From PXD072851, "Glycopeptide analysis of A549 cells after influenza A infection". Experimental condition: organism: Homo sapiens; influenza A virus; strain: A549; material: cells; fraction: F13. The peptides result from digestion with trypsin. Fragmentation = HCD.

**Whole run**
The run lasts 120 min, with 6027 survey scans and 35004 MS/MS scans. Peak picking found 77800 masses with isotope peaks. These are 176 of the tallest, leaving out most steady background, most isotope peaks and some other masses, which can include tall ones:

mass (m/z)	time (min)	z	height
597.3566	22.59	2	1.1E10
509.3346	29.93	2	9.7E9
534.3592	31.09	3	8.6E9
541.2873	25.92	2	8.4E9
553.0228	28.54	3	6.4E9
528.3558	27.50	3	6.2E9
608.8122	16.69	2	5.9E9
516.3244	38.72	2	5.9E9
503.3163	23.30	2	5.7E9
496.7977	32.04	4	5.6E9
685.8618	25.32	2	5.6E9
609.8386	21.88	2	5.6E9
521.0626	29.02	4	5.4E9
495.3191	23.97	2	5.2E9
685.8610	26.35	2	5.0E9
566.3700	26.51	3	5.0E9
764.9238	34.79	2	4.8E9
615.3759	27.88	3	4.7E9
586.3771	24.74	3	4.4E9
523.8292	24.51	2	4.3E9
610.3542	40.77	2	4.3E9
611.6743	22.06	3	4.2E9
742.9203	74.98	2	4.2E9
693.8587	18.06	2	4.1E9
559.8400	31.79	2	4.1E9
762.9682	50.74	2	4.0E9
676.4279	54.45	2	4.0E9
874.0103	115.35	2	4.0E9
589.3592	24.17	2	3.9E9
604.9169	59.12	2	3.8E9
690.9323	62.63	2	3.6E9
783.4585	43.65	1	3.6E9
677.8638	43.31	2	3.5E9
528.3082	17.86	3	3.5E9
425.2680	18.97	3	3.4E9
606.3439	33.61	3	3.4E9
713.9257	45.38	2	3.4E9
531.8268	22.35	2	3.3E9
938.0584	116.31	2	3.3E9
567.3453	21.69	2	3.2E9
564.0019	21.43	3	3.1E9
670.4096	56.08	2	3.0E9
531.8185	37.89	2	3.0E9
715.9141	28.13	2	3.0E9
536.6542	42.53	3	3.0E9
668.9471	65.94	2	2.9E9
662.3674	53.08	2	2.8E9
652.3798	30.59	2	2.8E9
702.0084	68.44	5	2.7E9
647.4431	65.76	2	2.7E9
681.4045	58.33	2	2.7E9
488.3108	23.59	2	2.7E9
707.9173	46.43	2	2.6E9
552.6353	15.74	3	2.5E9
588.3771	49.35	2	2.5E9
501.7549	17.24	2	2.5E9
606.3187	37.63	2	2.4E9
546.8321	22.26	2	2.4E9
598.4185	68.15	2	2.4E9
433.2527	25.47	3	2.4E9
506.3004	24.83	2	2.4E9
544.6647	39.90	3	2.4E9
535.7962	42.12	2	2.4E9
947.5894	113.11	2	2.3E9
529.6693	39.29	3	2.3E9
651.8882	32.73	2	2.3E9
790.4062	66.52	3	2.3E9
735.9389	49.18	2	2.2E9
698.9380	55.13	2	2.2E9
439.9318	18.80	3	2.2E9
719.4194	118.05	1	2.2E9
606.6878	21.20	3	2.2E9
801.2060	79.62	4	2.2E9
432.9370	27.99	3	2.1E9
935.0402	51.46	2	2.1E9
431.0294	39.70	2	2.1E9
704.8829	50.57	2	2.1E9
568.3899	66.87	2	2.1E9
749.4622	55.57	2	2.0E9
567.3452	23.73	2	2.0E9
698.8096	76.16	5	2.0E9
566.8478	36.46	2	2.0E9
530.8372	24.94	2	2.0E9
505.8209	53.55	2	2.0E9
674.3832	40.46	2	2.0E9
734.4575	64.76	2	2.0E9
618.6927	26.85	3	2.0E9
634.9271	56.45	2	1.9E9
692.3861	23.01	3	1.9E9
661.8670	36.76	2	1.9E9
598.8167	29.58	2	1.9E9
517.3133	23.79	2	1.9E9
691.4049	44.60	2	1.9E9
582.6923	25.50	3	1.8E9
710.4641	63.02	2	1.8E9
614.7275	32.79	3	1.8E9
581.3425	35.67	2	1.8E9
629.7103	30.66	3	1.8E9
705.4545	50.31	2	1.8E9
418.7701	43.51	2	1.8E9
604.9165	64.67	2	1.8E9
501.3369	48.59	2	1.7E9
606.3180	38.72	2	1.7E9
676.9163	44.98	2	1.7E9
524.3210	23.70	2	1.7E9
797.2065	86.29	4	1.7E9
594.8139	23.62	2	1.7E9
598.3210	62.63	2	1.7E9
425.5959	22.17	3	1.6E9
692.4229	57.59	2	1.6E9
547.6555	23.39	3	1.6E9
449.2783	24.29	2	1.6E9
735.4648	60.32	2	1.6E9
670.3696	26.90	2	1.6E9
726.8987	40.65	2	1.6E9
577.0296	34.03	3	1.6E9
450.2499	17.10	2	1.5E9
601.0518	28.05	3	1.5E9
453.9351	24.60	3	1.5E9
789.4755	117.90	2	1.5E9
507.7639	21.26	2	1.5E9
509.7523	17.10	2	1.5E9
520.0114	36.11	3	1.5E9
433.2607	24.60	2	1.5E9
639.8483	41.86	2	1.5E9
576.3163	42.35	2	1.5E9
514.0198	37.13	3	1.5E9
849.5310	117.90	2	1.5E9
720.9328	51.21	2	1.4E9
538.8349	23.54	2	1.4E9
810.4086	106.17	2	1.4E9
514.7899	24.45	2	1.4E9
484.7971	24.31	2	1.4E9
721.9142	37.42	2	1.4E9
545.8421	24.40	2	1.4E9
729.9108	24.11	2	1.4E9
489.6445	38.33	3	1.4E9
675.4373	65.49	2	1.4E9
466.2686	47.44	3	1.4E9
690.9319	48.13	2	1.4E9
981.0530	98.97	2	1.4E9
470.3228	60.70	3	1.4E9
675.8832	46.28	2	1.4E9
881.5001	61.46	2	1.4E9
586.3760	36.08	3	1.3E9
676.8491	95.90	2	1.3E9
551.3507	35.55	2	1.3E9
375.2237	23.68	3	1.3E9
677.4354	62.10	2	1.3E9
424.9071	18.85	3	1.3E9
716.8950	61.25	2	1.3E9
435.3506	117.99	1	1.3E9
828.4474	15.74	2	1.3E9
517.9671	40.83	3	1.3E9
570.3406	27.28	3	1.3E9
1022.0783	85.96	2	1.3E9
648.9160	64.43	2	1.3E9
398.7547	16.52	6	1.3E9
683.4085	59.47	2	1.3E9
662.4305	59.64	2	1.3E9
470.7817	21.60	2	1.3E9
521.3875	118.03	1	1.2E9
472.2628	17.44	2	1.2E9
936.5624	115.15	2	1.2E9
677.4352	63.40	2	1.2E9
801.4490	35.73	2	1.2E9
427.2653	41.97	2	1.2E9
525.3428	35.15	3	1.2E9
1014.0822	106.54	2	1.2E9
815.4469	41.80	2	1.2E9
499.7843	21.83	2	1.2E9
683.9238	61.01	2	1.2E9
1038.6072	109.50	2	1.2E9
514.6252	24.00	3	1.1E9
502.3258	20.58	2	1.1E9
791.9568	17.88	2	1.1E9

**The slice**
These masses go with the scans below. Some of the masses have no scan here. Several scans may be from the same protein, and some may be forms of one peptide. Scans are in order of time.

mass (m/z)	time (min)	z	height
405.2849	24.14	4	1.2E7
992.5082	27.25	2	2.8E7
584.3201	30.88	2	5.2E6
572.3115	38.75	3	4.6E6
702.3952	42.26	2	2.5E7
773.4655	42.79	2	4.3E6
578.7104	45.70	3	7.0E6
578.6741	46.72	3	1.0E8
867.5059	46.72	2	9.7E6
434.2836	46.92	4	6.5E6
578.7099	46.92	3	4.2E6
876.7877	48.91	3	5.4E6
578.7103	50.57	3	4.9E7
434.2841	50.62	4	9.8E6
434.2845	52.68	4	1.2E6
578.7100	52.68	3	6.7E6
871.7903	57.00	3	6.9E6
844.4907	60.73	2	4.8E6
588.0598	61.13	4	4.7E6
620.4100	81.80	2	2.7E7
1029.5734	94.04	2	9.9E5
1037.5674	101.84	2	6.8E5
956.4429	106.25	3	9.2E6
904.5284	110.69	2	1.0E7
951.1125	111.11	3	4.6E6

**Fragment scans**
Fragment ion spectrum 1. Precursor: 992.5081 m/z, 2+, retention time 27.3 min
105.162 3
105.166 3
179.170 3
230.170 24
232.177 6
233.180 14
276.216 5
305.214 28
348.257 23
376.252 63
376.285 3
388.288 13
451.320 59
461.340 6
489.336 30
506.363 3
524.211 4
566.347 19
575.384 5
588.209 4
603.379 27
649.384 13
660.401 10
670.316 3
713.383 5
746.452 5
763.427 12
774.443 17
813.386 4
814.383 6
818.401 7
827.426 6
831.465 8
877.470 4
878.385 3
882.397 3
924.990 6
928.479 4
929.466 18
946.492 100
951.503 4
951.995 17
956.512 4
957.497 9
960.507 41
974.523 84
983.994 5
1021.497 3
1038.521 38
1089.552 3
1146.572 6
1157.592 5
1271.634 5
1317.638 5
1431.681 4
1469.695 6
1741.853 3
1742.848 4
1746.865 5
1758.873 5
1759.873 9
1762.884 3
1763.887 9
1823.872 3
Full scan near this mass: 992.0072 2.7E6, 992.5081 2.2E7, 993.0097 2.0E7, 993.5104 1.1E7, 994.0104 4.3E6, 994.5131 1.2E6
Putative IDs:
#1 [TMTpro]-ALNGNGDPNNM[Oxidation]DK[TMTpro] (high)
From: Matrix protein 1 (M1, A0A481RWN4, Influenza A virus)
Assigned peaks: 451.320: y1 +K[TMTpro]; 566.347: y2 +D; 713.383: y3 +M[Oxidation]; 827.426: y4 +N; 1038.521: y6 +PN; 376.252: b1 +[TMTpro]-A; 489.336: b2 +L; 603.379: b3 +N; 660.401: b4 +G; 774.443: b5 +N; 831.465: b6 +G; 946.492: b7 +D; 1157.592: b9 +PN; 1271.634: b10 +N; 649.384: y3-CH4SO; 763.427: y4-CH4SO; 877.470: y5-CH4SO; 974.523: y6-CH4SO; 1021.497: y6-NH3; 1089.552: y7-CH4SO; 1146.572: y8-CH4SO; 1317.638: y10-CH4SO; 1431.681: y11-CH4SO; 928.479: b7-H2O; 929.466: b7-NH3; 1469.695: b12-CH4SO; 348.257: a1; 461.340: a2; 575.384: a3; 746.452: a5; 960.507: precursor-CH4SO++; 983.994: precursor-NH3++; 588.209: internal PNNM[Oxidation]D; 305.214: intact tag

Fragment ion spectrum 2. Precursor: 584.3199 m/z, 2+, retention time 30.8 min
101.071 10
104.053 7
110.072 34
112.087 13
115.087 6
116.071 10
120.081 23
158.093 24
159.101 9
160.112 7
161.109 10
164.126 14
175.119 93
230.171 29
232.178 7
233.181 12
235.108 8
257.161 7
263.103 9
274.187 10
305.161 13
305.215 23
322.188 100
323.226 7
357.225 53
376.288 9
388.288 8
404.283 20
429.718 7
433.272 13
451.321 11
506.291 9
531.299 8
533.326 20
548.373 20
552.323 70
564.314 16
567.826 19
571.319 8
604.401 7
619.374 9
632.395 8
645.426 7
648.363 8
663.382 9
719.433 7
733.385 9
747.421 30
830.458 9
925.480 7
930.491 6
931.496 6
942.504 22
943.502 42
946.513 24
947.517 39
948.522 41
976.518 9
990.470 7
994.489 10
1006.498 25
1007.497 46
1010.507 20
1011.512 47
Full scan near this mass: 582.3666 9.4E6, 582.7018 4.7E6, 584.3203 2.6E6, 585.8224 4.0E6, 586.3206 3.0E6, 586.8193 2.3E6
Putative IDs:
#1 [TMTpro]-VEVDM[Oxidation]VR (medium)
Assigned peaks: 175.119: y1 +R; 274.187: y2 +V; 404.283: b1 +[TMTpro]-V; 533.326: b2 +E; 632.395: b3 +V; 747.421: b4 +D; 158.093: y1-NH3; 257.161: y2-NH3; 357.225: y3-CH4SO; 571.319: y5-CH4SO; 830.458: b5-CH4SO; 376.288: a1; 604.401: a3; 552.323: precursor-CH4SO++; 104.053: imm. M; 112.087: imm. R-NH3; 305.215: intact tag

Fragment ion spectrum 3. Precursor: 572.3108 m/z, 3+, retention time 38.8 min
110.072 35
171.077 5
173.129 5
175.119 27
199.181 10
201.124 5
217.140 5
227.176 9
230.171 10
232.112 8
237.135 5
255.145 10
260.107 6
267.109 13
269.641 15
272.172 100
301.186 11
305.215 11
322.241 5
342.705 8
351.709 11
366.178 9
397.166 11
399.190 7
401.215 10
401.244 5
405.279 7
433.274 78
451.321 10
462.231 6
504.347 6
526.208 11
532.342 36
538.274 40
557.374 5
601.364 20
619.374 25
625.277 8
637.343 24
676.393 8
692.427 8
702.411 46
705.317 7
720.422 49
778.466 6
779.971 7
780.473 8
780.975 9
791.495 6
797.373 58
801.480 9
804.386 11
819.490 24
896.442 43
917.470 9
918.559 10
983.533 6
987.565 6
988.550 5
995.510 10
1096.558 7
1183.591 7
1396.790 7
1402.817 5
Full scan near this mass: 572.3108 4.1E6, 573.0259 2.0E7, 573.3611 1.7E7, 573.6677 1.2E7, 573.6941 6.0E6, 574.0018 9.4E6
Putative IDs:
#1 [TMTpro]-QVSTVVC[Carbamidomethyl]VHEPR (high)
From: N-acetylglucosamine-1-phosphodiester alpha-N-acetylglucosaminidase (NAGPA, Q9UK23)
Assigned peaks: 175.119: y1 +R; 272.172: y2 +P; 401.215: y3 +E; 538.274: y4 +H; 269.641: y4++; 637.343: y5 +V; 797.373: y6 +C[Carbamidomethyl]; 399.190: y6++; 896.442: y7 +V; 995.510: y8 +V; 1096.558: y9 +T; 1183.591: y10 +S; 433.274: b1 +[TMTpro]-Q; 532.342: b2 +V; 619.374: b3 +S; 720.422: b4 +T; 819.490: b5 +V; 918.559: b6 +V; 255.145: y2-NH3; 601.364: b3-H2O; 702.411: b4-H2O; 801.480: b5-H2O; 405.279: a1; 504.347: a2; 692.427: a4; 791.495: a5; 173.129: internal TV-CO; 201.124: internal TV; 232.112: internal VC[Carbamidomethyl]-CO; 237.135: internal VH; 260.107: internal VC[Carbamidomethyl]; 267.109: internal HE; 366.178: internal VHE; 397.166: internal C[Carbamidomethyl]VH; 526.208: internal C[Carbamidomethyl]VHE; 110.072: imm. H; 305.215: intact tag

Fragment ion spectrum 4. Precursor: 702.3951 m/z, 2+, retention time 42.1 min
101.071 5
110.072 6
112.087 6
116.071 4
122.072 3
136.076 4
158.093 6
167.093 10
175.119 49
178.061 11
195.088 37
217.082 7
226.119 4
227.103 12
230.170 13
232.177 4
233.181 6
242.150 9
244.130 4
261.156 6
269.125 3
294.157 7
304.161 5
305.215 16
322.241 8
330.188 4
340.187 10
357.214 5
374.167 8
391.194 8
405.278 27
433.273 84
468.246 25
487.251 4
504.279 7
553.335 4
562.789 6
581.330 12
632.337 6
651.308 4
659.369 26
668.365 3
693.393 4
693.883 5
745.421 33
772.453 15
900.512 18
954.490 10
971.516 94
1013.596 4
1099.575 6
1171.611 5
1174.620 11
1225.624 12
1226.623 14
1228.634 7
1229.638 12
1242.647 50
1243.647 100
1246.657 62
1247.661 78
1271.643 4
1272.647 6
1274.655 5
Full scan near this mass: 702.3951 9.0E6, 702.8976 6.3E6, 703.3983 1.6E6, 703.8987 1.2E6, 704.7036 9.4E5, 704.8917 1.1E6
Putative IDs:
#1 [TMTpro]-QPELQISER (high)
From: Deoxynucleoside triphosphate triphosphohydrolase SAMHD1 (SAMHD1, Q9Y3Z3)
Assigned peaks: 175.119: y1 +R; 304.161: y2 +E; 391.194: y3 +S; 504.279: y4 +I; 632.337: y5 +Q; 745.421: y6 +L; 971.516: y8 +PE; 433.273: b1 +[TMTpro]-Q; 659.369: b3 +PE; 772.453: b4 +L; 900.512: b5 +Q; 1013.596: b6 +I; 158.093: y1-NH3; 374.167: y3-NH3; 487.251: y4-NH3; 244.130: y4-NH3++; 954.490: y8-NH3; 405.278: a1; 693.393: precursor-H2O++; 693.883: precursor-NH3++; 340.187: internal PEL; 468.246: internal PELQ; 581.330: internal PELQI; 668.365: internal PELQIS; 101.071: imm. Q; 112.087: imm. R-NH3; 305.215: intact tag

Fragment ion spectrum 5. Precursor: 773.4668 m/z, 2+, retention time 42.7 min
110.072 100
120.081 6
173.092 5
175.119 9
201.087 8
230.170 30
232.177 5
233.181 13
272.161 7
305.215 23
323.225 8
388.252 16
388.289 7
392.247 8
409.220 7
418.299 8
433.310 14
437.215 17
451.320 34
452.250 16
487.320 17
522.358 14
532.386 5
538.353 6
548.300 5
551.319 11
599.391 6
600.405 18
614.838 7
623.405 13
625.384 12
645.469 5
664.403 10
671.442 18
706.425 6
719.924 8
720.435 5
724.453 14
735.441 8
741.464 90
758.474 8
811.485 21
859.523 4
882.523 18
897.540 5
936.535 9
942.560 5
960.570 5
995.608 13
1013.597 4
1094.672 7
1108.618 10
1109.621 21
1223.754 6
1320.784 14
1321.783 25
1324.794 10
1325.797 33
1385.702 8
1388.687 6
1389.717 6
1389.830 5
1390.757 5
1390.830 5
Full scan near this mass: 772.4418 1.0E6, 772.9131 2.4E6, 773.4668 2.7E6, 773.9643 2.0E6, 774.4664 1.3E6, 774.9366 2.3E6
Putative IDs:
#1 [TMTpro]-M[Oxidation]VLASTTAK[TMTpro] (low)
#2 [TMTpro]-M[Oxidation]VIASTTAK[TMTpro] (low)
Mass alone cannot separate the I and L versions.
From: Matrix protein 1 (M1, A0A481RWN4, Influenza A virus)
Assigned peaks, taking the likeliest candidate: 451.320: y1 +K[TMTpro]; 522.358: y2 +A; 623.405: y3 +T; 724.453: y4 +T; 811.485: y5 +S; 882.523: y6 +A; 995.608: y7 +L; 1094.672: y8 +V; 452.250: b1 +[TMTpro]-M[Oxidation]; 551.319: b2 +V; 664.403: b3 +L; 735.441: b4 +A; 433.310: y1-H2O; 487.320: b2-CH4SO; 600.405: b3-CH4SO; 671.442: b4-CH4SO; 758.474: b5-CH4SO; 859.523: b6-CH4SO; 960.570: b7-CH4SO; 741.464: precursor-CH4SO++; 272.161: internal LAS; 305.215: intact tag

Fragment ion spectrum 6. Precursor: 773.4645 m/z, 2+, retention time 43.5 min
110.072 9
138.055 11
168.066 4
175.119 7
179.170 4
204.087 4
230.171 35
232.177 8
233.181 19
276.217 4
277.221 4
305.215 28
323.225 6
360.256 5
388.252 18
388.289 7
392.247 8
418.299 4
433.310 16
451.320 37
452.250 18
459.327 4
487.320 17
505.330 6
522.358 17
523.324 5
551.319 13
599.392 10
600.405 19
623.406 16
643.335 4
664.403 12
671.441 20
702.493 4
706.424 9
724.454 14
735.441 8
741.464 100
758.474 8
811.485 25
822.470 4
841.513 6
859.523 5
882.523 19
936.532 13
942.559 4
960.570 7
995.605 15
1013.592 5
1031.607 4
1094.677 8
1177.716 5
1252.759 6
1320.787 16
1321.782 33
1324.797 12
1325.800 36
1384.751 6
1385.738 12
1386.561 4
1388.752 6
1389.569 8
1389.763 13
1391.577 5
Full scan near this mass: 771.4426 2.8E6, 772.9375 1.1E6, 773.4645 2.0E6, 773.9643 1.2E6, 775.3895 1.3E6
Putative IDs:
#1 [TMTpro]-M[Oxidation]VLASTTAK[TMTpro] (low)
#2 [TMTpro]-M[Oxidation]VIASTTAK[TMTpro] (low)
Mass alone cannot separate the I and L versions.
From: Matrix protein 1 (M1, A0A481RWN4, Influenza A virus)
Assigned peaks, taking the likeliest candidate: 451.320: y1 +K[TMTpro]; 522.358: y2 +A; 623.406: y3 +T; 724.454: y4 +T; 811.485: y5 +S; 882.523: y6 +A; 995.605: y7 +L; 1094.677: y8 +V; 452.250: b1 +[TMTpro]-M[Oxidation]; 551.319: b2 +V; 664.403: b3 +L; 735.441: b4 +A; 822.470: b5 +S; 433.310: y1-H2O; 505.330: y2-NH3; 487.320: b2-CH4SO; 600.405: b3-CH4SO; 671.441: b4-CH4SO; 758.474: b5-CH4SO; 859.523: b6-CH4SO; 960.570: b7-CH4SO; 1031.607: b8-CH4SO; 523.324: a2; 741.464: precursor-CH4SO++; 305.215: intact tag

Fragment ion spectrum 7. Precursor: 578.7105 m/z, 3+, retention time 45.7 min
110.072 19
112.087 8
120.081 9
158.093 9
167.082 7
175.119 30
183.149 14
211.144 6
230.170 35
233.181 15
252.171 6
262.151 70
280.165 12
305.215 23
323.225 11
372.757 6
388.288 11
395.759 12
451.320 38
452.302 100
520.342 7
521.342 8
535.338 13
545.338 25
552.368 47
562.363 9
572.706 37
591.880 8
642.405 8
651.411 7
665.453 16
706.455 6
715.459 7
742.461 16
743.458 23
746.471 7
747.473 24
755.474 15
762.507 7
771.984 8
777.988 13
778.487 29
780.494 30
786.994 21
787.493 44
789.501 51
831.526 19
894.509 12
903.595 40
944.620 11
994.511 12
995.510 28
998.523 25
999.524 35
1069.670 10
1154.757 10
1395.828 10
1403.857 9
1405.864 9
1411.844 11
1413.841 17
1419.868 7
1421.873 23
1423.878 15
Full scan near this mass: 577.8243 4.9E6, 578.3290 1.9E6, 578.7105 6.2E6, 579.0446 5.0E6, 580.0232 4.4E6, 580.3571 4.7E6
Putative IDs:
#1 [TMTpro]-TRPILSPLTK[TMTpro] (high)
From: Matrix protein 1 (M1, A0A481RWN4, Influenza A virus)
Assigned peaks: 451.320: y1 +K[TMTpro]; 552.368: y2 +T; 665.453: y3 +L; 762.507: y4 +P; 562.363: b2 +[TMTpro]-TR; 1069.670: b7; 535.338: b7++; 591.880: b8++ +L; 642.405: b9++ +T; 831.526: y5-H2O; 944.620: y6-H2O; 1154.757: y8-H2O; 545.338: b2-NH3; 755.474: b4-NH3; 572.706: precursor-H2O+++; 112.087: imm. R-NH3; 305.215: intact tag

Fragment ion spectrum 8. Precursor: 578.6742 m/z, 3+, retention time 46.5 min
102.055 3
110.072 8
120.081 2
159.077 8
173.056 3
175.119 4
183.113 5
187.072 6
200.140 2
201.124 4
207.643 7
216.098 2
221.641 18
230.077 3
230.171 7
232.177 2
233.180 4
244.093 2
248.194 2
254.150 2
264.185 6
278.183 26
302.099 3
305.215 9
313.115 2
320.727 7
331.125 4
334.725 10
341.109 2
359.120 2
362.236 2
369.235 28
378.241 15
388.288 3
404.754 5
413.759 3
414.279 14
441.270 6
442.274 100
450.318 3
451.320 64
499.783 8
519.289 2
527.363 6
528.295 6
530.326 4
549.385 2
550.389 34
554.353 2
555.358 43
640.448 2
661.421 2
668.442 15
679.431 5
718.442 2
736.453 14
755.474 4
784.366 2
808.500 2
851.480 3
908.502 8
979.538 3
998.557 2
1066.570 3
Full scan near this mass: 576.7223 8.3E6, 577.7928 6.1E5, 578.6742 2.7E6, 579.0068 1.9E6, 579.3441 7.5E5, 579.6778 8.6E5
Putative IDs:
#1 [TMTpro]-HLLSAGDGEVK[TMTpro] (high)
From: THO complex subunit 6 (THOC6, Q86W42)
Assigned peaks: 451.320: y1 +K[TMTpro]; 550.389: y2 +V; 679.431: y3 +E; 736.453: y4 +G; 851.480: y5 +D; 908.502: y6 +G; 979.538: y7 +A; 1066.570: y8 +S; 442.274: b1 +[TMTpro]-H; 221.641: b1++; 555.358: b2 +L; 278.183: b2++; 668.442: b3 +L; 334.725: b3++; 755.474: b4 +S; 378.241: b4++; 413.759: b5++ +A; 998.557: b7 +GD; 499.783: b7++; 528.295: b8++ +G; 661.421: y3-H2O; 718.442: y4-H2O; 369.235: b4-H2O++; 808.500: b5-H2O; 404.754: b5-H2O++; 519.289: b8-H2O++; 414.279: a1; 527.363: a2; 640.448: a3; 159.077: internal SA; 173.056: internal GD; 183.113: internal LS-H2O; 187.072: internal GE; 201.124: internal LS; 216.098: internal SAG; 230.077: internal GDG; 244.093: internal AGD; 302.099: internal DGE; 331.125: internal SAGD; 359.120: internal GDGE; 102.055: imm. E; 110.072: imm. H; 305.215: intact tag

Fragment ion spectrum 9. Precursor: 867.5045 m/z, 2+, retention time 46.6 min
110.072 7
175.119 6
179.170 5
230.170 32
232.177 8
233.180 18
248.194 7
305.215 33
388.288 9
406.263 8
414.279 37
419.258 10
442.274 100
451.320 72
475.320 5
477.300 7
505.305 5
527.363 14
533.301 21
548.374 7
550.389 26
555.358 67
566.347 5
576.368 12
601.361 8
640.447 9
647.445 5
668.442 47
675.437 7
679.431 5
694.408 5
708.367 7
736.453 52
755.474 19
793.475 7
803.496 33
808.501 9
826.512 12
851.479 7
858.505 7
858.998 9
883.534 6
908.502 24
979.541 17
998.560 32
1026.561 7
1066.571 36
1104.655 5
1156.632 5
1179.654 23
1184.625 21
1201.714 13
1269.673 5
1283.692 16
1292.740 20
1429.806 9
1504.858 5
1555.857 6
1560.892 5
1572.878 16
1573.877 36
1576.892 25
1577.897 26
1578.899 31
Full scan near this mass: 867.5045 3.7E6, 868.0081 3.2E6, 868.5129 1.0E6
The same neutral mass as scan 8, in a different charge state and at about the same time. Shared peaks include scan 8's y1, y2, y3, y4, y5, y6, y7 and y8.
Putative IDs:
#1 [TMTpro]-HLLSAGDGEVK[TMTpro] (high)
From: THO complex subunit 6 (THOC6, Q86W42)
Assigned peaks: 451.320: y1 +K[TMTpro]; 550.389: y2 +V; 679.431: y3 +E; 736.453: y4 +G; 851.479: y5 +D; 908.502: y6 +G; 979.541: y7 +A; 1066.571: y8 +S; 1179.654: y9 +L; 1292.740: y10 +L; 442.274: b1 +[TMTpro]-H; 555.358: b2 +L; 668.442: b3 +L; 755.474: b4 +S; 826.512: b5 +A; 883.534: b6 +G; 998.560: b7 +D; 1184.625: b9 +GE; 1283.692: b10 +V; 808.501: b5-H2O; 414.279: a1; 527.363: a2; 640.447: a3; 1156.632: a9; 858.505: precursor-H2O++; 858.998: precursor-NH3++; 110.072: imm. H; 305.215: intact tag
Probably mixed in: [TMTpro]-NNPPTIVQDK[TMTpro], charge 2, m/z 867.51; its peaks: 533.301: b2; 566.347: y2; 694.408: y3; 793.475: y4; 1104.655: y7; 1201.714: y8

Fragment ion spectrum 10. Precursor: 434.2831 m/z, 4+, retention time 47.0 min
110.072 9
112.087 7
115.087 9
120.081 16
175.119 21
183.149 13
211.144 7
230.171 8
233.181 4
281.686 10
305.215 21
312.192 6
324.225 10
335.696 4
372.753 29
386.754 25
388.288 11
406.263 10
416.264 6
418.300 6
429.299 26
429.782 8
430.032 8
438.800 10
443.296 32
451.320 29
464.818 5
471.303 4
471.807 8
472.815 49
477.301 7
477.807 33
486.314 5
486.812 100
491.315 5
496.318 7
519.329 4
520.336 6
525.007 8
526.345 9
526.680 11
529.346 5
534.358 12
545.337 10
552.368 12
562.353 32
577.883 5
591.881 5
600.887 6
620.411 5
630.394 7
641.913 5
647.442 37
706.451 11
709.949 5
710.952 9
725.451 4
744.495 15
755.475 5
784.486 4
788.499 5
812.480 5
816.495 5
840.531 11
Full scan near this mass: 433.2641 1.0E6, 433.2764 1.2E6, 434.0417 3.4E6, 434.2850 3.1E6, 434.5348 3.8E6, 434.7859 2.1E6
The same neutral mass as scan 7, in a different charge state. Recurring here: that scan's b8++, y1 and y2.
Putative IDs:
#1 [TMTpro]-TRPILSPLTK[TMTpro] (high)
From: Matrix protein 1 (M1, A0A481RWN4, Influenza A virus)
Assigned peaks: 451.320: y1 +K[TMTpro]; 552.368: y2 +T; 406.263: b1 +[TMTpro]-T; 281.686: b2++ +R; 386.754: b4++ +PI; 443.296: b5++ +L; 486.812: b6++ +S; 591.881: b8++ +PL; 534.358: y2-H2O; 647.442: y3-H2O; 324.225: y3-H2O++; 744.495: y4-H2O; 372.753: y4-H2O++; 416.264: y5-H2O++; 529.346: y7-H2O++; 577.883: y8-H2O++; 545.337: b2-NH3; 755.475: b4-NH3; 477.807: b6-H2O++; 429.782: precursor-H2O++++; 430.032: precursor-NH3++++; 183.149: internal PI-CO; 211.144: internal PI; 312.192: internal PLT; 112.087: imm. R-NH3; 305.215: intact tag

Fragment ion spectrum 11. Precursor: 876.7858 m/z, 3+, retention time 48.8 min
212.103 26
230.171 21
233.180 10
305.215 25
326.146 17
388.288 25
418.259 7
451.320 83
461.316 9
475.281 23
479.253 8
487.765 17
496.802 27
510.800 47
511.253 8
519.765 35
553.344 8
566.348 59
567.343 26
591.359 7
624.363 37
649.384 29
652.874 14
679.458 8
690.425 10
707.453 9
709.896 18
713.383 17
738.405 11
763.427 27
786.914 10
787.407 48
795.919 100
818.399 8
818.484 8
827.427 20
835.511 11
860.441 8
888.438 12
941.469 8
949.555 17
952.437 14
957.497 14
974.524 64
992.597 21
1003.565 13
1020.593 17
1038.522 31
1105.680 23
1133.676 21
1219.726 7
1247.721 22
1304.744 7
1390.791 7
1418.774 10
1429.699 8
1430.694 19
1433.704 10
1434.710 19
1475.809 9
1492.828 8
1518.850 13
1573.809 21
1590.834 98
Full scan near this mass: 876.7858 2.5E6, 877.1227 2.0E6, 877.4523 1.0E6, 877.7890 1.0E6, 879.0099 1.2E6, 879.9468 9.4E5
Compared with scan 1, this peptide measures about 644.33 Da heavier. Shared peaks include that scan's y1, y2, y3, y4 and y6. Moved by the same mass: scan 1's b1 to 1020.593 (b6 here), b2 to 1133.676 (b7 here), b3 to 1247.721 (b8 here), b4 to 1304.744 (b9 here), b5 to 1418.774 (b10 here).
Putative IDs:
#1 [TMTpro]-RFVQNALNGNGDPNNM[Oxidation]DK[TMTpro] (high)
From: Matrix protein 1 (M1, A0A481RWN4, Influenza A virus)
Assigned peaks: 451.320: y1 +K[TMTpro]; 566.348: y2 +D; 713.383: y3 +M[Oxidation]; 827.427: y4 +N; 941.469: y5 +N; 1038.522: y6 +P; 519.765: y6++; 461.316: b1 +[TMTpro]-R; 707.453: b3 +FV; 835.511: b4 +Q; 418.259: b4++; 949.555: b5 +N; 475.281: b5++; 1020.593: b6 +A; 510.800: b6++; 1133.676: b7 +L; 567.343: b7++; 1247.721: b8 +N; 624.363: b8++; 1304.744: b9 +G; 652.874: b9++; 1418.774: b10 +N; 709.896: b10++; 1475.809: b11 +G; 738.405: b11++; 1590.834: b12 +D; 795.919: b12++; 649.384: y3-CH4SO; 763.427: y4-CH4SO; 974.524: y6-CH4SO; 487.765: y6-CH4SO++; 511.253: y6-NH3++; 591.359: b2-NH3; 690.425: b3-NH3; 818.484: b4-NH3; 1003.565: b6-NH3; 1573.809: b12-NH3; 786.914: b12-H2O++; 787.407: b12-NH3++; 679.458: a3; 992.597: a6; 1105.680: a7; 1219.726: a8; 1390.791: a10; 212.103: internal PN; 326.146: internal PNN; 305.215: intact tag

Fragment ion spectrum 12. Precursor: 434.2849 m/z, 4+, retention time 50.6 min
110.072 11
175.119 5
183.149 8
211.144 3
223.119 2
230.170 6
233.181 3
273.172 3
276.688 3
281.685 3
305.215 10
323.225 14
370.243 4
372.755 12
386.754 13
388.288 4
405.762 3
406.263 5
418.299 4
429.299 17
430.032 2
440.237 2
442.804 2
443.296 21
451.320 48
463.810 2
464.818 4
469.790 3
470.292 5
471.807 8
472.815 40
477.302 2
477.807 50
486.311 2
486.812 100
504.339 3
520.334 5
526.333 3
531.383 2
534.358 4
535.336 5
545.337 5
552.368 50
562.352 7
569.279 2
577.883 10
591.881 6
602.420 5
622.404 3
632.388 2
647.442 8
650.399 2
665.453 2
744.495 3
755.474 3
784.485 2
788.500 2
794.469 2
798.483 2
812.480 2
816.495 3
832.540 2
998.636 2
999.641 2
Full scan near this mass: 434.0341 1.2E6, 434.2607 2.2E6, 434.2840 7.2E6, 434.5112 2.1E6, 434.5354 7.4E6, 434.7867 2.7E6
Same neutral mass as scan 7, in a different charge state, but 5 min later. Shared peaks include that scan's b7++, b8++, y1, y2 and y3.
Putative IDs:
#1 [TMTpro]-TRPILSPLTK[TMTpro] (high)
From: Matrix protein 1 (M1, A0A481RWN4, Influenza A virus)
Assigned peaks: 451.320: y1 +K[TMTpro]; 552.368: y2 +T; 276.688: y2++; 665.453: y3 +L; 406.263: b1 +[TMTpro]-T; 281.685: b2++ +R; 386.754: b4++ +PI; 443.296: b5++ +L; 486.812: b6++ +S; 535.336: b7++ +P; 591.881: b8++ +L; 534.358: y2-H2O; 647.442: y3-H2O; 744.495: y4-H2O; 372.755: y4-H2O++; 577.883: y8-H2O++; 545.337: b2-NH3; 273.172: b2-NH3++; 755.474: b4-NH3; 477.807: b6-H2O++; 526.333: b7-H2O++; 183.149: internal PI-CO; 211.144: internal PI; 305.215: intact tag

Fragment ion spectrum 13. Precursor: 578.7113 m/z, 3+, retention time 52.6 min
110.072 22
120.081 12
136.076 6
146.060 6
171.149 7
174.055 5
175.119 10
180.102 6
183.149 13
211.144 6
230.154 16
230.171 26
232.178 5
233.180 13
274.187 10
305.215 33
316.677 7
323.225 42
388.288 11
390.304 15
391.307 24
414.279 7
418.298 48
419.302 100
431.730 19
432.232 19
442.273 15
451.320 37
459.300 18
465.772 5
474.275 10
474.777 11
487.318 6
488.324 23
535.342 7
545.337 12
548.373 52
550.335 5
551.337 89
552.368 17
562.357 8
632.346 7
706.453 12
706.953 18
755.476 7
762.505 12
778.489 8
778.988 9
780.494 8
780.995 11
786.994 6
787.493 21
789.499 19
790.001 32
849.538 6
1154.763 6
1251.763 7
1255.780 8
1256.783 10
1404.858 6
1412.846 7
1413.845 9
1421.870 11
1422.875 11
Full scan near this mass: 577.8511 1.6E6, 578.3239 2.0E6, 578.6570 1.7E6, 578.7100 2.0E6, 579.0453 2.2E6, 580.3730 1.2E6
Same neutral mass as scan 12, at another charge, but 2 min later. The peaks in common include scan 12's b7++, y1 and y2.
Putative IDs:
#1 [TMTpro]-TRPILSPLTK[TMTpro] (fairly high)
From: Matrix protein 1 (M1, A0A481RWN4, Influenza A virus)
Assigned peaks: 451.320: y1 +K[TMTpro]; 552.368: y2 +T; 762.505: y4 +PL; 849.538: y5 +S; 535.342: b7++; 545.337: b2-NH3; 755.476: b4-NH3; 305.215: intact tag

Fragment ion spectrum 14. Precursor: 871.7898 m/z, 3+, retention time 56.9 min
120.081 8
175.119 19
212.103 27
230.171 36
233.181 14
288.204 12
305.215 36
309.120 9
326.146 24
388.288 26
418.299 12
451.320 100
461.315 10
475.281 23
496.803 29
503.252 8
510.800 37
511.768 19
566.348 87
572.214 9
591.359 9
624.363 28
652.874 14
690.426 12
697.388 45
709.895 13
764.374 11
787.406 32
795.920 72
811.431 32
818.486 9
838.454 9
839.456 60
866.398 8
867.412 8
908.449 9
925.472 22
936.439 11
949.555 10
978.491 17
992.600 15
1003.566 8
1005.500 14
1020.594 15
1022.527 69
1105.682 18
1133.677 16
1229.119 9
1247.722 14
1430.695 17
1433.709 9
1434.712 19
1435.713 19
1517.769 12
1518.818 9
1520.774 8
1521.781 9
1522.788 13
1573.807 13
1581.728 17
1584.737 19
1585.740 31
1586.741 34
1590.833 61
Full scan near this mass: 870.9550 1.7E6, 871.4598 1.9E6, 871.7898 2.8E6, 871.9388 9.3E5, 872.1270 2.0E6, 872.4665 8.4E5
Putative IDs:
#1 [TMTpro]-RFVQNALNGNGDPNNMDK[TMTpro] with an M+1 precursor (high)
From: Matrix protein 1 (M1, A0A481RWN4, Influenza A virus)
Assigned peaks: 451.320: y1 +K[TMTpro]; 566.348: y2 +D; 697.388: y3 +M; 811.431: y4 +N; 925.472: y5 +N; 1022.527: y6 +P; 511.768: y6++; 461.315: b1 +[TMTpro]-R; 949.555: b5; 475.281: b5++; 1020.594: b6 +A; 510.800: b6++; 1133.677: b7 +L; 1247.722: b8 +N; 624.363: b8++; 652.874: b9++ +G; 709.895: b10++ +N; 1590.833: b12 +GD; 795.920: b12++; 908.449: y5-NH3; 1005.500: y6-NH3; 503.252: y6-NH3++; 591.359: b2-NH3; 690.426: b3-NH3; 818.486: b4-NH3; 1003.566: b6-NH3; 1573.807: b12-NH3; 787.406: b12-NH3++; 992.600: a6; 1105.682: a7; 212.103: internal PN; 326.146: internal PNN; 572.214: internal PNNMD; 120.081: imm. F; 305.215: intact tag

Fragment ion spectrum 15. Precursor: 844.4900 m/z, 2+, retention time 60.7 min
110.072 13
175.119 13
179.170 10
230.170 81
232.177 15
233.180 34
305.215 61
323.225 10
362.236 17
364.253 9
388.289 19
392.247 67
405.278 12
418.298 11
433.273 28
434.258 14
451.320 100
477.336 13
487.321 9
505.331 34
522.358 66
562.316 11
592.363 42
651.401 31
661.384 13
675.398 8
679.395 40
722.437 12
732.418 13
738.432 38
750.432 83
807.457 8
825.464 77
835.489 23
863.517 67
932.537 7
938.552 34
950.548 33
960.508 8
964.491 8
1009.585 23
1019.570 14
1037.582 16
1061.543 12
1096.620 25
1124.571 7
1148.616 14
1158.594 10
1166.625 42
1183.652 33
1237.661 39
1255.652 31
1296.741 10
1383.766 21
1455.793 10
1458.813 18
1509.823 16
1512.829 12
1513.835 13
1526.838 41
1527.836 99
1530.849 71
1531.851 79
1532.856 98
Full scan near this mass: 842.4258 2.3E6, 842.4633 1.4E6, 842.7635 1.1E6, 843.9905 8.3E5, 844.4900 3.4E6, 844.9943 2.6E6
Putative IDs:
#1 [TMTpro]-SLSSALSSEAK[TMTpro] (high)
From: THO complex subunit 6 (THOC6, Q86W42)
Assigned peaks: 451.320: y1 +K[TMTpro]; 522.358: y2 +A; 651.401: y3 +E; 738.432: y4 +S; 825.464: y5 +S; 938.552: y6 +L; 1009.585: y7 +A; 1096.620: y8 +S; 1183.652: y9 +S; 1296.741: y10 +L; 392.247: b1 +[TMTpro]-S; 505.331: b2 +L; 592.363: b3 +S; 679.395: b4 +S; 750.432: b5 +A; 863.517: b6 +L; 950.548: b7 +S; 1037.582: b8 +S; 1166.625: b9 +E; 1237.661: b10 +A; 807.457: y5-H2O; 487.321: b2-H2O; 661.384: b4-H2O; 732.418: b5-H2O; 932.537: b7-H2O; 1019.570: b8-H2O; 1148.616: b9-H2O; 364.253: a1; 477.336: a2; 722.437: a5; 835.489: precursor-H2O++; 305.215: intact tag

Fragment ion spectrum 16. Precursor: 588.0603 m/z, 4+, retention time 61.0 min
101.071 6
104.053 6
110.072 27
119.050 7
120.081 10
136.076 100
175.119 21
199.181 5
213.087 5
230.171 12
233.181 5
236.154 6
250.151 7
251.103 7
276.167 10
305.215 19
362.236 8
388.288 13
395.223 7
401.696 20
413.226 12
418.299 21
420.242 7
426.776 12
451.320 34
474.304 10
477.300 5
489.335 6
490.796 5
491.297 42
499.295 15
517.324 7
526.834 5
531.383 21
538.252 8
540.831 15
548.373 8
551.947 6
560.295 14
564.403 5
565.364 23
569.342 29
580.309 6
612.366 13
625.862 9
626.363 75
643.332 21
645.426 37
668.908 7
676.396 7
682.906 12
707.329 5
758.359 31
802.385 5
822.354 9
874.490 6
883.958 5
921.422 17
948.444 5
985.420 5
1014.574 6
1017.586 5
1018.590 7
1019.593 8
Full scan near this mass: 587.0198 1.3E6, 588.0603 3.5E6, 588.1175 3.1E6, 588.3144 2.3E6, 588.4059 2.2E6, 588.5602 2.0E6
Putative IDs:
#1 [TMTpro]-DK[TMTpro]EVGNLYDM[Oxidation]FHTR (high)
From: Deoxynucleoside triphosphate triphosphohydrolase SAMHD1 (SAMHD1, Q9Y3Z3)
Assigned peaks: 175.119: y1 +R; 276.167: y2 +T; 413.226: y3 +H; 560.295: y4 +F; 707.329: y5 +M[Oxidation]; 822.354: y6 +D; 985.420: y7 +Y; 420.242: b1 +[TMTpro]-D; 426.776: b2++ +K[TMTpro]; 491.297: b3++ +E; 540.831: b4++ +V; 569.342: b5++ +G; 626.363: b6++ +N; 682.906: b7++ +L; 643.332: y5-CH4SO; 758.359: y6-CH4SO; 921.422: y7-CH4SO; 104.053: imm. M; 110.072: imm. H; 120.081: imm. F; 136.076: imm. Y; 305.215: intact tag

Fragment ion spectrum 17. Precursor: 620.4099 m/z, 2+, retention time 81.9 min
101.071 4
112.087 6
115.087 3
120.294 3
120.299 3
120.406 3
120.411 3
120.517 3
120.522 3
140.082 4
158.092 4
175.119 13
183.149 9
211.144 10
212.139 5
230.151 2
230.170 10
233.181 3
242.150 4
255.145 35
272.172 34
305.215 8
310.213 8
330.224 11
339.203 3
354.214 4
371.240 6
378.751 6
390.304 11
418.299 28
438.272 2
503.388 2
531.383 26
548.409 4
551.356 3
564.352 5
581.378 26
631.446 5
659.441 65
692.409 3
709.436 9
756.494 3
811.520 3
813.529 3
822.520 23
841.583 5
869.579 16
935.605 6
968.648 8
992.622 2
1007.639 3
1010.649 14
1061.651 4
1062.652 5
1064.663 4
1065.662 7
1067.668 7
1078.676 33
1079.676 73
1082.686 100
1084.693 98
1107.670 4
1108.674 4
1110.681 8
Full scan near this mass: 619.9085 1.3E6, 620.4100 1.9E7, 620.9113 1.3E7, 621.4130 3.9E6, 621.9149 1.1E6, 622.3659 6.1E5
Putative IDs:
#1 [TMTpro]-LLQPLVPR (high)
From: ATP-dependent RNA helicase DDX51 (DDX51, Q8N8A6)
Assigned peaks: 175.119: y1 +R; 272.172: y2 +P; 371.240: y3 +V; 581.378: y5 +PL; 709.436: y6 +Q; 822.520: y7 +L; 418.299: b1 +[TMTpro]-L; 531.383: b2 +L; 659.441: b3 +Q; 756.494: b4 +P; 869.579: b5 +L; 968.648: b6 +V; 158.092: y1-NH3; 255.145: y2-NH3; 354.214: y3-NH3; 564.352: y5-NH3; 692.409: y6-NH3; 390.304: a1; 503.388: a2; 631.446: a3; 841.583: a5; 310.213: internal PLV; 339.203: internal LQP; 438.272: internal QPLV; 101.071: imm. Q; 112.087: imm. R-NH3; 305.215: intact tag

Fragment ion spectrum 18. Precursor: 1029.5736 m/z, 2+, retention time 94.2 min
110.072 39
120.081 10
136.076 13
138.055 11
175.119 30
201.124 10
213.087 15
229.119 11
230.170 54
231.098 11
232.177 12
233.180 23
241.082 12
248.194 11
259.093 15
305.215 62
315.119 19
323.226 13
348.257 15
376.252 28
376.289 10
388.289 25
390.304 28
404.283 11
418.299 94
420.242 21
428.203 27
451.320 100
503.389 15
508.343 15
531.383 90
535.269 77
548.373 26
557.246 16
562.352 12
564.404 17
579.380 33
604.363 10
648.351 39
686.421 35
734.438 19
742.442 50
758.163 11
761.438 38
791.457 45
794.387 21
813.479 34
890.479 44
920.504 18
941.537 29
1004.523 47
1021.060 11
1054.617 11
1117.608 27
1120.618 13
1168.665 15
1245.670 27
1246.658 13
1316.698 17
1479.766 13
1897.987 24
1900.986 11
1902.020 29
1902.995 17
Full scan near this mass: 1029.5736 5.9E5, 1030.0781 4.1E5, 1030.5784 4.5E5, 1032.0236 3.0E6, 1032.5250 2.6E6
Putative IDs:
#1 [TMTpro]-DDLLENLQAYQK[TMTpro] (low)
#2 [TMTpro]-DDLIENLQAYQK[TMTpro] (very low)
Mass alone cannot separate the I and L versions.
From: Matrix protein 1 (M1, A0A481RWN4, Influenza A virus)
Assigned peaks, taking the likeliest candidate: 451.320: y1 +K[TMTpro]; 579.380: y2 +Q; 742.442: y3 +Y; 813.479: y4 +A; 941.537: y5 +Q; 1054.617: y6 +L; 1168.665: y7 +N; 420.242: b1 +[TMTpro]-D; 535.269: b2 +D; 648.351: b3 +L; 761.438: b4 +L; 890.479: b5 +E; 1004.523: b6 +N; 1117.608: b7 +L; 1245.670: b8 +Q; 1316.698: b9 +A; 1479.766: b10 +Y; 562.352: y2-NH3; 1021.060: precursor-NH3++; 136.076: imm. Y; 305.215: intact tag

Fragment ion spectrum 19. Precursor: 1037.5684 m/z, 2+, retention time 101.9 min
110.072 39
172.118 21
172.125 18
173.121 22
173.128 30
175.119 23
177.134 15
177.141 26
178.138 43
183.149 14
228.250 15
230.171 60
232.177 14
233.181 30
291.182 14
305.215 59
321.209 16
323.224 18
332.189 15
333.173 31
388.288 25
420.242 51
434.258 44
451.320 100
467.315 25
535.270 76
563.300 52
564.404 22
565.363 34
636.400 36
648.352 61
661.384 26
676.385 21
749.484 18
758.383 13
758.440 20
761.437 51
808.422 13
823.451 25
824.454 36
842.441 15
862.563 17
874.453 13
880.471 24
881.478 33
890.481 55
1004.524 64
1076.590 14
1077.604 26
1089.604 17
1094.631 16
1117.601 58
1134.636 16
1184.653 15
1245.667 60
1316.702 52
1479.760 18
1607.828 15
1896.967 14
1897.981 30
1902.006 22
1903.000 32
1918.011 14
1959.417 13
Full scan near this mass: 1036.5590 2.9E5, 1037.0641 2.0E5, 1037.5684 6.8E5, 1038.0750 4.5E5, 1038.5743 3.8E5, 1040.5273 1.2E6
Putative IDs:
#1 [TMTpro]-DDLLENLQSYQK[TMTpro] (fairly high)
From: a variant or close relative of Matrix protein 1 (M1, A0A481RWN4, Influenza A virus)
Assigned peaks: 451.320: y1 +K[TMTpro]; 1184.653: y7; 420.242: b1 +[TMTpro]-D; 535.270: b2 +D; 648.352: b3 +L; 761.437: b4 +L; 890.481: b5 +E; 1004.524: b6 +N; 1117.601: b7 +L; 1245.667: b8 +Q; 305.215: intact tag

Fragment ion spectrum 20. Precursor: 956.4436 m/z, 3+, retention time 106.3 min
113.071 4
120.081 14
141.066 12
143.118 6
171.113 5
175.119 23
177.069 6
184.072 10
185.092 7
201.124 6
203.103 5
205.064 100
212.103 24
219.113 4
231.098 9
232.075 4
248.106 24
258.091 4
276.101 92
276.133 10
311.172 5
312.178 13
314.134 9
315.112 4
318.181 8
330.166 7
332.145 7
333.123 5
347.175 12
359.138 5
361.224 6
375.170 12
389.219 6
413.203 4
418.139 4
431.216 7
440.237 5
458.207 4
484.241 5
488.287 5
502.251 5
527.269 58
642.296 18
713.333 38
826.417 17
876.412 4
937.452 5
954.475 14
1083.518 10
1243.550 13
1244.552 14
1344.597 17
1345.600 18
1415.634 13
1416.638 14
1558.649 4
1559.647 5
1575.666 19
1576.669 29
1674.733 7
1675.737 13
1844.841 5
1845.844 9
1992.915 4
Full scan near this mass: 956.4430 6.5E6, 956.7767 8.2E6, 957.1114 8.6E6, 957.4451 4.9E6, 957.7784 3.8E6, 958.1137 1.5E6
Putative IDs:
#1 M[Oxidation]GAVTTEVAFGLVC[Carbamidomethyl]ATC[Carbamidomethyl]EQIADSQHR (high)
From: a variant or close relative of Matrix protein 1 (M1, A0A481RWN4, Influenza A virus)
Assigned peaks: 175.119: y1 +R; 312.178: y2 +H; 440.237: y3 +Q; 527.269: y4 +S; 642.296: y5 +D; 713.333: y6 +A; 826.417: y7 +I; 954.475: y8 +Q; 1083.518: y9 +E; 1243.550: y10 +C[Carbamidomethyl]; 1344.597: y11 +T; 1415.634: y12 +A; 1575.666: y13 +C[Carbamidomethyl]; 1674.733: y14 +V; 1844.841: y16 +GL; 205.064: b2 +M[Oxidation]G; 276.101: b3 +A; 375.170: b4 +V; 876.412: b9; 937.452: y8-NH3; 1558.649: y13-NH3; 141.066: b2-CH4SO; 212.103: b3-CH4SO; 258.091: b3-H2O; 311.172: b4-CH4SO; 458.207: b5-H2O; 177.069: a2; 248.106: a3; 347.175: a4; 143.118: internal AV-CO; 171.113: internal AV; 185.092: internal TT-H2O; 201.124: internal VT; 203.103: internal TT; 219.113: internal AF; 231.098: internal TE; 232.075: internal C[Carbamidomethyl]A; 276.133: internal AFG; 314.134: internal TTE-H2O; 315.112: internal C[Carbamidomethyl]AT-H2O; 318.181: internal VAF; 330.166: internal TEV; 332.145: internal TTE; 333.123: internal C[Carbamidomethyl]AT; 389.219: internal AFGL; 418.139: internal C[Carbamidomethyl]EQ; 431.216: internal VTTE; 120.081: imm. F; 1244.552: y10 isotope; 1345.600: y11 isotope; 1416.638: y12 isotope; 1559.647: y13-NH3 isotope; 1576.669: y13 isotope; 1675.737: y14 isotope; 1845.844: y16 isotope

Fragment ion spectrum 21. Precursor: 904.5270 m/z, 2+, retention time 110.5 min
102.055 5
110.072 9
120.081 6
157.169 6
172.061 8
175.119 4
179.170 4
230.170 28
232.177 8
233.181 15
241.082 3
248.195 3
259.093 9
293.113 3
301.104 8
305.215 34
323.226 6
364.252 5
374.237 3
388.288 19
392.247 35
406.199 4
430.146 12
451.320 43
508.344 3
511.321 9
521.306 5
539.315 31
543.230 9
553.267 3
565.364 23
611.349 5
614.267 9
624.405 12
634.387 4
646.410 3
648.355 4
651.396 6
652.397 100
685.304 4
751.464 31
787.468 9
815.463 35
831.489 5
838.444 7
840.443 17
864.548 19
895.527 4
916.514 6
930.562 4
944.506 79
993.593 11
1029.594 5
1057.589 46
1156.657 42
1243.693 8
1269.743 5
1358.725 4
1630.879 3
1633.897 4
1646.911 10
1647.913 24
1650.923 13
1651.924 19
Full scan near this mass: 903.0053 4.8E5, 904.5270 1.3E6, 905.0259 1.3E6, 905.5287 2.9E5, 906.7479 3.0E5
Putative IDs:
#1 [TMTpro]-SFLYEIVSNK[TMTpro] (high)
From: Deoxynucleoside triphosphate triphosphohydrolase SAMHD1 (SAMHD1, Q9Y3Z3)
Assigned peaks: 451.320: y1 +K[TMTpro]; 565.364: y2 +N; 751.464: y4 +VS; 864.548: y5 +I; 993.593: y6 +E; 1269.743: y8 +LY; 392.247: b1 +[TMTpro]-S; 539.315: b2 +F; 652.397: b3 +L; 815.463: b4 +Y; 944.506: b5 +E; 1057.589: b6 +I; 1156.657: b7 +V; 1243.693: b8 +S; 521.306: b2-H2O; 634.387: b3-H2O; 364.252: a1; 511.321: a2; 624.405: a3; 787.468: a4; 916.514: a5; 1029.594: a6; 895.527: precursor-H2O++; 293.113: internal YE; 406.199: internal LYE; 553.267: internal FLYE; 102.055: imm. E; 120.081: imm. F; 305.215: intact tag

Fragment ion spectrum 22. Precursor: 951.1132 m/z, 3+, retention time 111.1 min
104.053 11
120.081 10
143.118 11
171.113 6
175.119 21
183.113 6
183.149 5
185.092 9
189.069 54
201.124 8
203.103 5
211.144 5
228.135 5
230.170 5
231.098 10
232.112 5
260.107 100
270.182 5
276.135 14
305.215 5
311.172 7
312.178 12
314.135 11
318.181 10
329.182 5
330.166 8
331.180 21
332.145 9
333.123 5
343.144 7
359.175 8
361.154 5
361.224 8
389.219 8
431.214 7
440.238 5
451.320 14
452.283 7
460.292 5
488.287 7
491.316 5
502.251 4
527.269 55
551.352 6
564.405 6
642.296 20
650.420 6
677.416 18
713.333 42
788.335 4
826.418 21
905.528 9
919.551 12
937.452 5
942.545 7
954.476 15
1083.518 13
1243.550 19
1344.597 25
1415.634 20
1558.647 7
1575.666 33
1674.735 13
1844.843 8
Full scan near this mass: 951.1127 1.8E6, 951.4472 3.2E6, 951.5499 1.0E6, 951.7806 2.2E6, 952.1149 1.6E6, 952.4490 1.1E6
Relative to scan 20, this peptide measures about 15.99 Da lighter. Shared peaks include scan 20's y8, y9, y10, y11, y12, y13, y14 and y16. Moved by the same mass: that scan's b2 to 189.069, b3 to 260.107, b4 to 359.175.
Putative IDs:
#1 MGAVTTEVAFGLVC[Carbamidomethyl]ATC[Carbamidomethyl]EQIADSQHR (high)
From: a variant or close relative of Matrix protein 1 (M1, A0A481RWN4, Influenza A virus)
Assigned peaks: 175.119: y1 +R; 312.178: y2 +H; 440.238: y3 +Q; 527.269: y4 +S; 642.296: y5 +D; 713.333: y6 +A; 826.418: y7 +I; 954.476: y8 +Q; 1083.518: y9 +E; 1243.550: y10 +C[Carbamidomethyl]; 1344.597: y11 +T; 1415.634: y12 +A; 1575.666: y13 +C[Carbamidomethyl]; 788.335: y13++; 1674.735: y14 +V; 1844.843: y16 +GL; 189.069: b2 +MG; 260.107: b3 +A; 359.175: b4 +V; 937.452: y8-NH3; 1558.647: y13-NH3; 232.112: a3; 331.180: a4; 143.118: internal AV-CO; 171.113: internal AV; 183.113: internal VT-H2O; 185.092: internal TT-H2O; 201.124: internal VT; 203.103: internal TT; 228.135: internal GAV; 231.098: internal TE; 270.182: internal GLV; 276.135: internal AFG; 314.135: internal TTE-H2O; 318.181: internal VAF; 329.182: internal GAVT; 330.166: internal TEV; 332.145: internal TTE; 333.123: internal C[Carbamidomethyl]AT; 389.219: internal AFGL; 431.214: internal VTTE; 104.053: imm. M; 120.081: imm. F

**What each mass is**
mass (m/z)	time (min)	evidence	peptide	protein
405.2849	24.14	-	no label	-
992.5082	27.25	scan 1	[TMTpro]-ALNGNGDPNNM[Oxidation]DK[TMTpro]	Matrix protein 1 (A0A481RWN4)
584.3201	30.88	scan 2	[TMTpro]-VEVDM[Oxidation]VR (uncertain)	-
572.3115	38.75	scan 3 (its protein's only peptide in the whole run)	[TMTpro]-QVSTVVC[Carbamidomethyl]VHEPR	NAGPA (rests on one peptide)
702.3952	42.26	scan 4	[TMTpro]-QPELQISER	SAMHD1
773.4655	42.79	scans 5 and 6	[TMTpro]-M[Oxidation]VLASTTAK[TMTpro] (I or L uncertain)	Matrix protein 1 (A0A481RWN4)
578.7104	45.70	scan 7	[TMTpro]-TRPILSPLTK[TMTpro]	Matrix protein 1 (A0A481RWN4)
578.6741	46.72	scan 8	[TMTpro]-HLLSAGDGEVK[TMTpro]	THOC6
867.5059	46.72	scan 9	[TMTpro]-HLLSAGDGEVK[TMTpro]	THOC6
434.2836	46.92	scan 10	[TMTpro]-TRPILSPLTK[TMTpro]	Matrix protein 1 (A0A481RWN4)
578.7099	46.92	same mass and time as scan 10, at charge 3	[TMTpro]-TRPILSPLTK[TMTpro]	Matrix protein 1 (A0A481RWN4)
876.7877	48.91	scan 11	[TMTpro]-RFVQNALNGNGDPNNM[Oxidation]DK[TMTpro]	Matrix protein 1 (A0A481RWN4)
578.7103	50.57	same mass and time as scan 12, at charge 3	[TMTpro]-TRPILSPLTK[TMTpro]	Matrix protein 1 (A0A481RWN4)
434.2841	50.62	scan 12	[TMTpro]-TRPILSPLTK[TMTpro]	Matrix protein 1 (A0A481RWN4)
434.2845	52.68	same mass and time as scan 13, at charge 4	[TMTpro]-TRPILSPLTK[TMTpro]	Matrix protein 1 (A0A481RWN4)
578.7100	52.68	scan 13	[TMTpro]-TRPILSPLTK[TMTpro]	Matrix protein 1 (A0A481RWN4)
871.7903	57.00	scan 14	[TMTpro]-RFVQNALNGNGDPNNMDK[TMTpro] with an M+1 precursor	Matrix protein 1 (A0A481RWN4)
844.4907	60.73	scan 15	[TMTpro]-SLSSALSSEAK[TMTpro]	THOC6
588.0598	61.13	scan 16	[TMTpro]-DK[TMTpro]EVGNLYDM[Oxidation]FHTR	SAMHD1
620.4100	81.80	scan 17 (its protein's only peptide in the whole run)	[TMTpro]-LLQPLVPR	DDX51 (rests on one peptide)
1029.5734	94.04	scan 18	[TMTpro]-DDLLENLQAYQK[TMTpro] (I or L uncertain)	Matrix protein 1 (A0A481RWN4)
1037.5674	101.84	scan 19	[TMTpro]-DDLLENLQSYQK[TMTpro]	a variant or close relative of Matrix protein 1 (A0A481RWN4)
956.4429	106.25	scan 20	M[Oxidation]GAVTTEVAFGLVC[Carbamidomethyl]ATC[Carbamidomethyl]EQIADSQHR	a variant or close relative of Matrix protein 1 (A0A481RWN4)
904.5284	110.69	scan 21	[TMTpro]-SFLYEIVSNK[TMTpro]	SAMHD1
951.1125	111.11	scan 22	MGAVTTEVAFGLVC[Carbamidomethyl]ATC[Carbamidomethyl]EQIADSQHR	a variant or close relative of Matrix protein 1 (A0A481RWN4)

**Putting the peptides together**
- Scans 1, 5, 6, 7, 10, 11, 12, 13, 14, 18, 19, 20 and 22: 7 peptides of Matrix protein 1 (M1, A0A481RWN4, Influenza A virus) or of its close relatives.
- Scans 4, 16 and 21: 3 peptides of Deoxynucleoside triphosphate triphosphohydrolase SAMHD1 (SAMHD1, Q9Y3Z3). These scans cover residues 186-194, 295-304 and 353-366 of its 626 residues.
- Scans 8, 9 and 15: 2 peptides of THO complex subunit 6 (THOC6, Q86W42). These scans cover residues 52-62 and 88-98 of its 341 residues.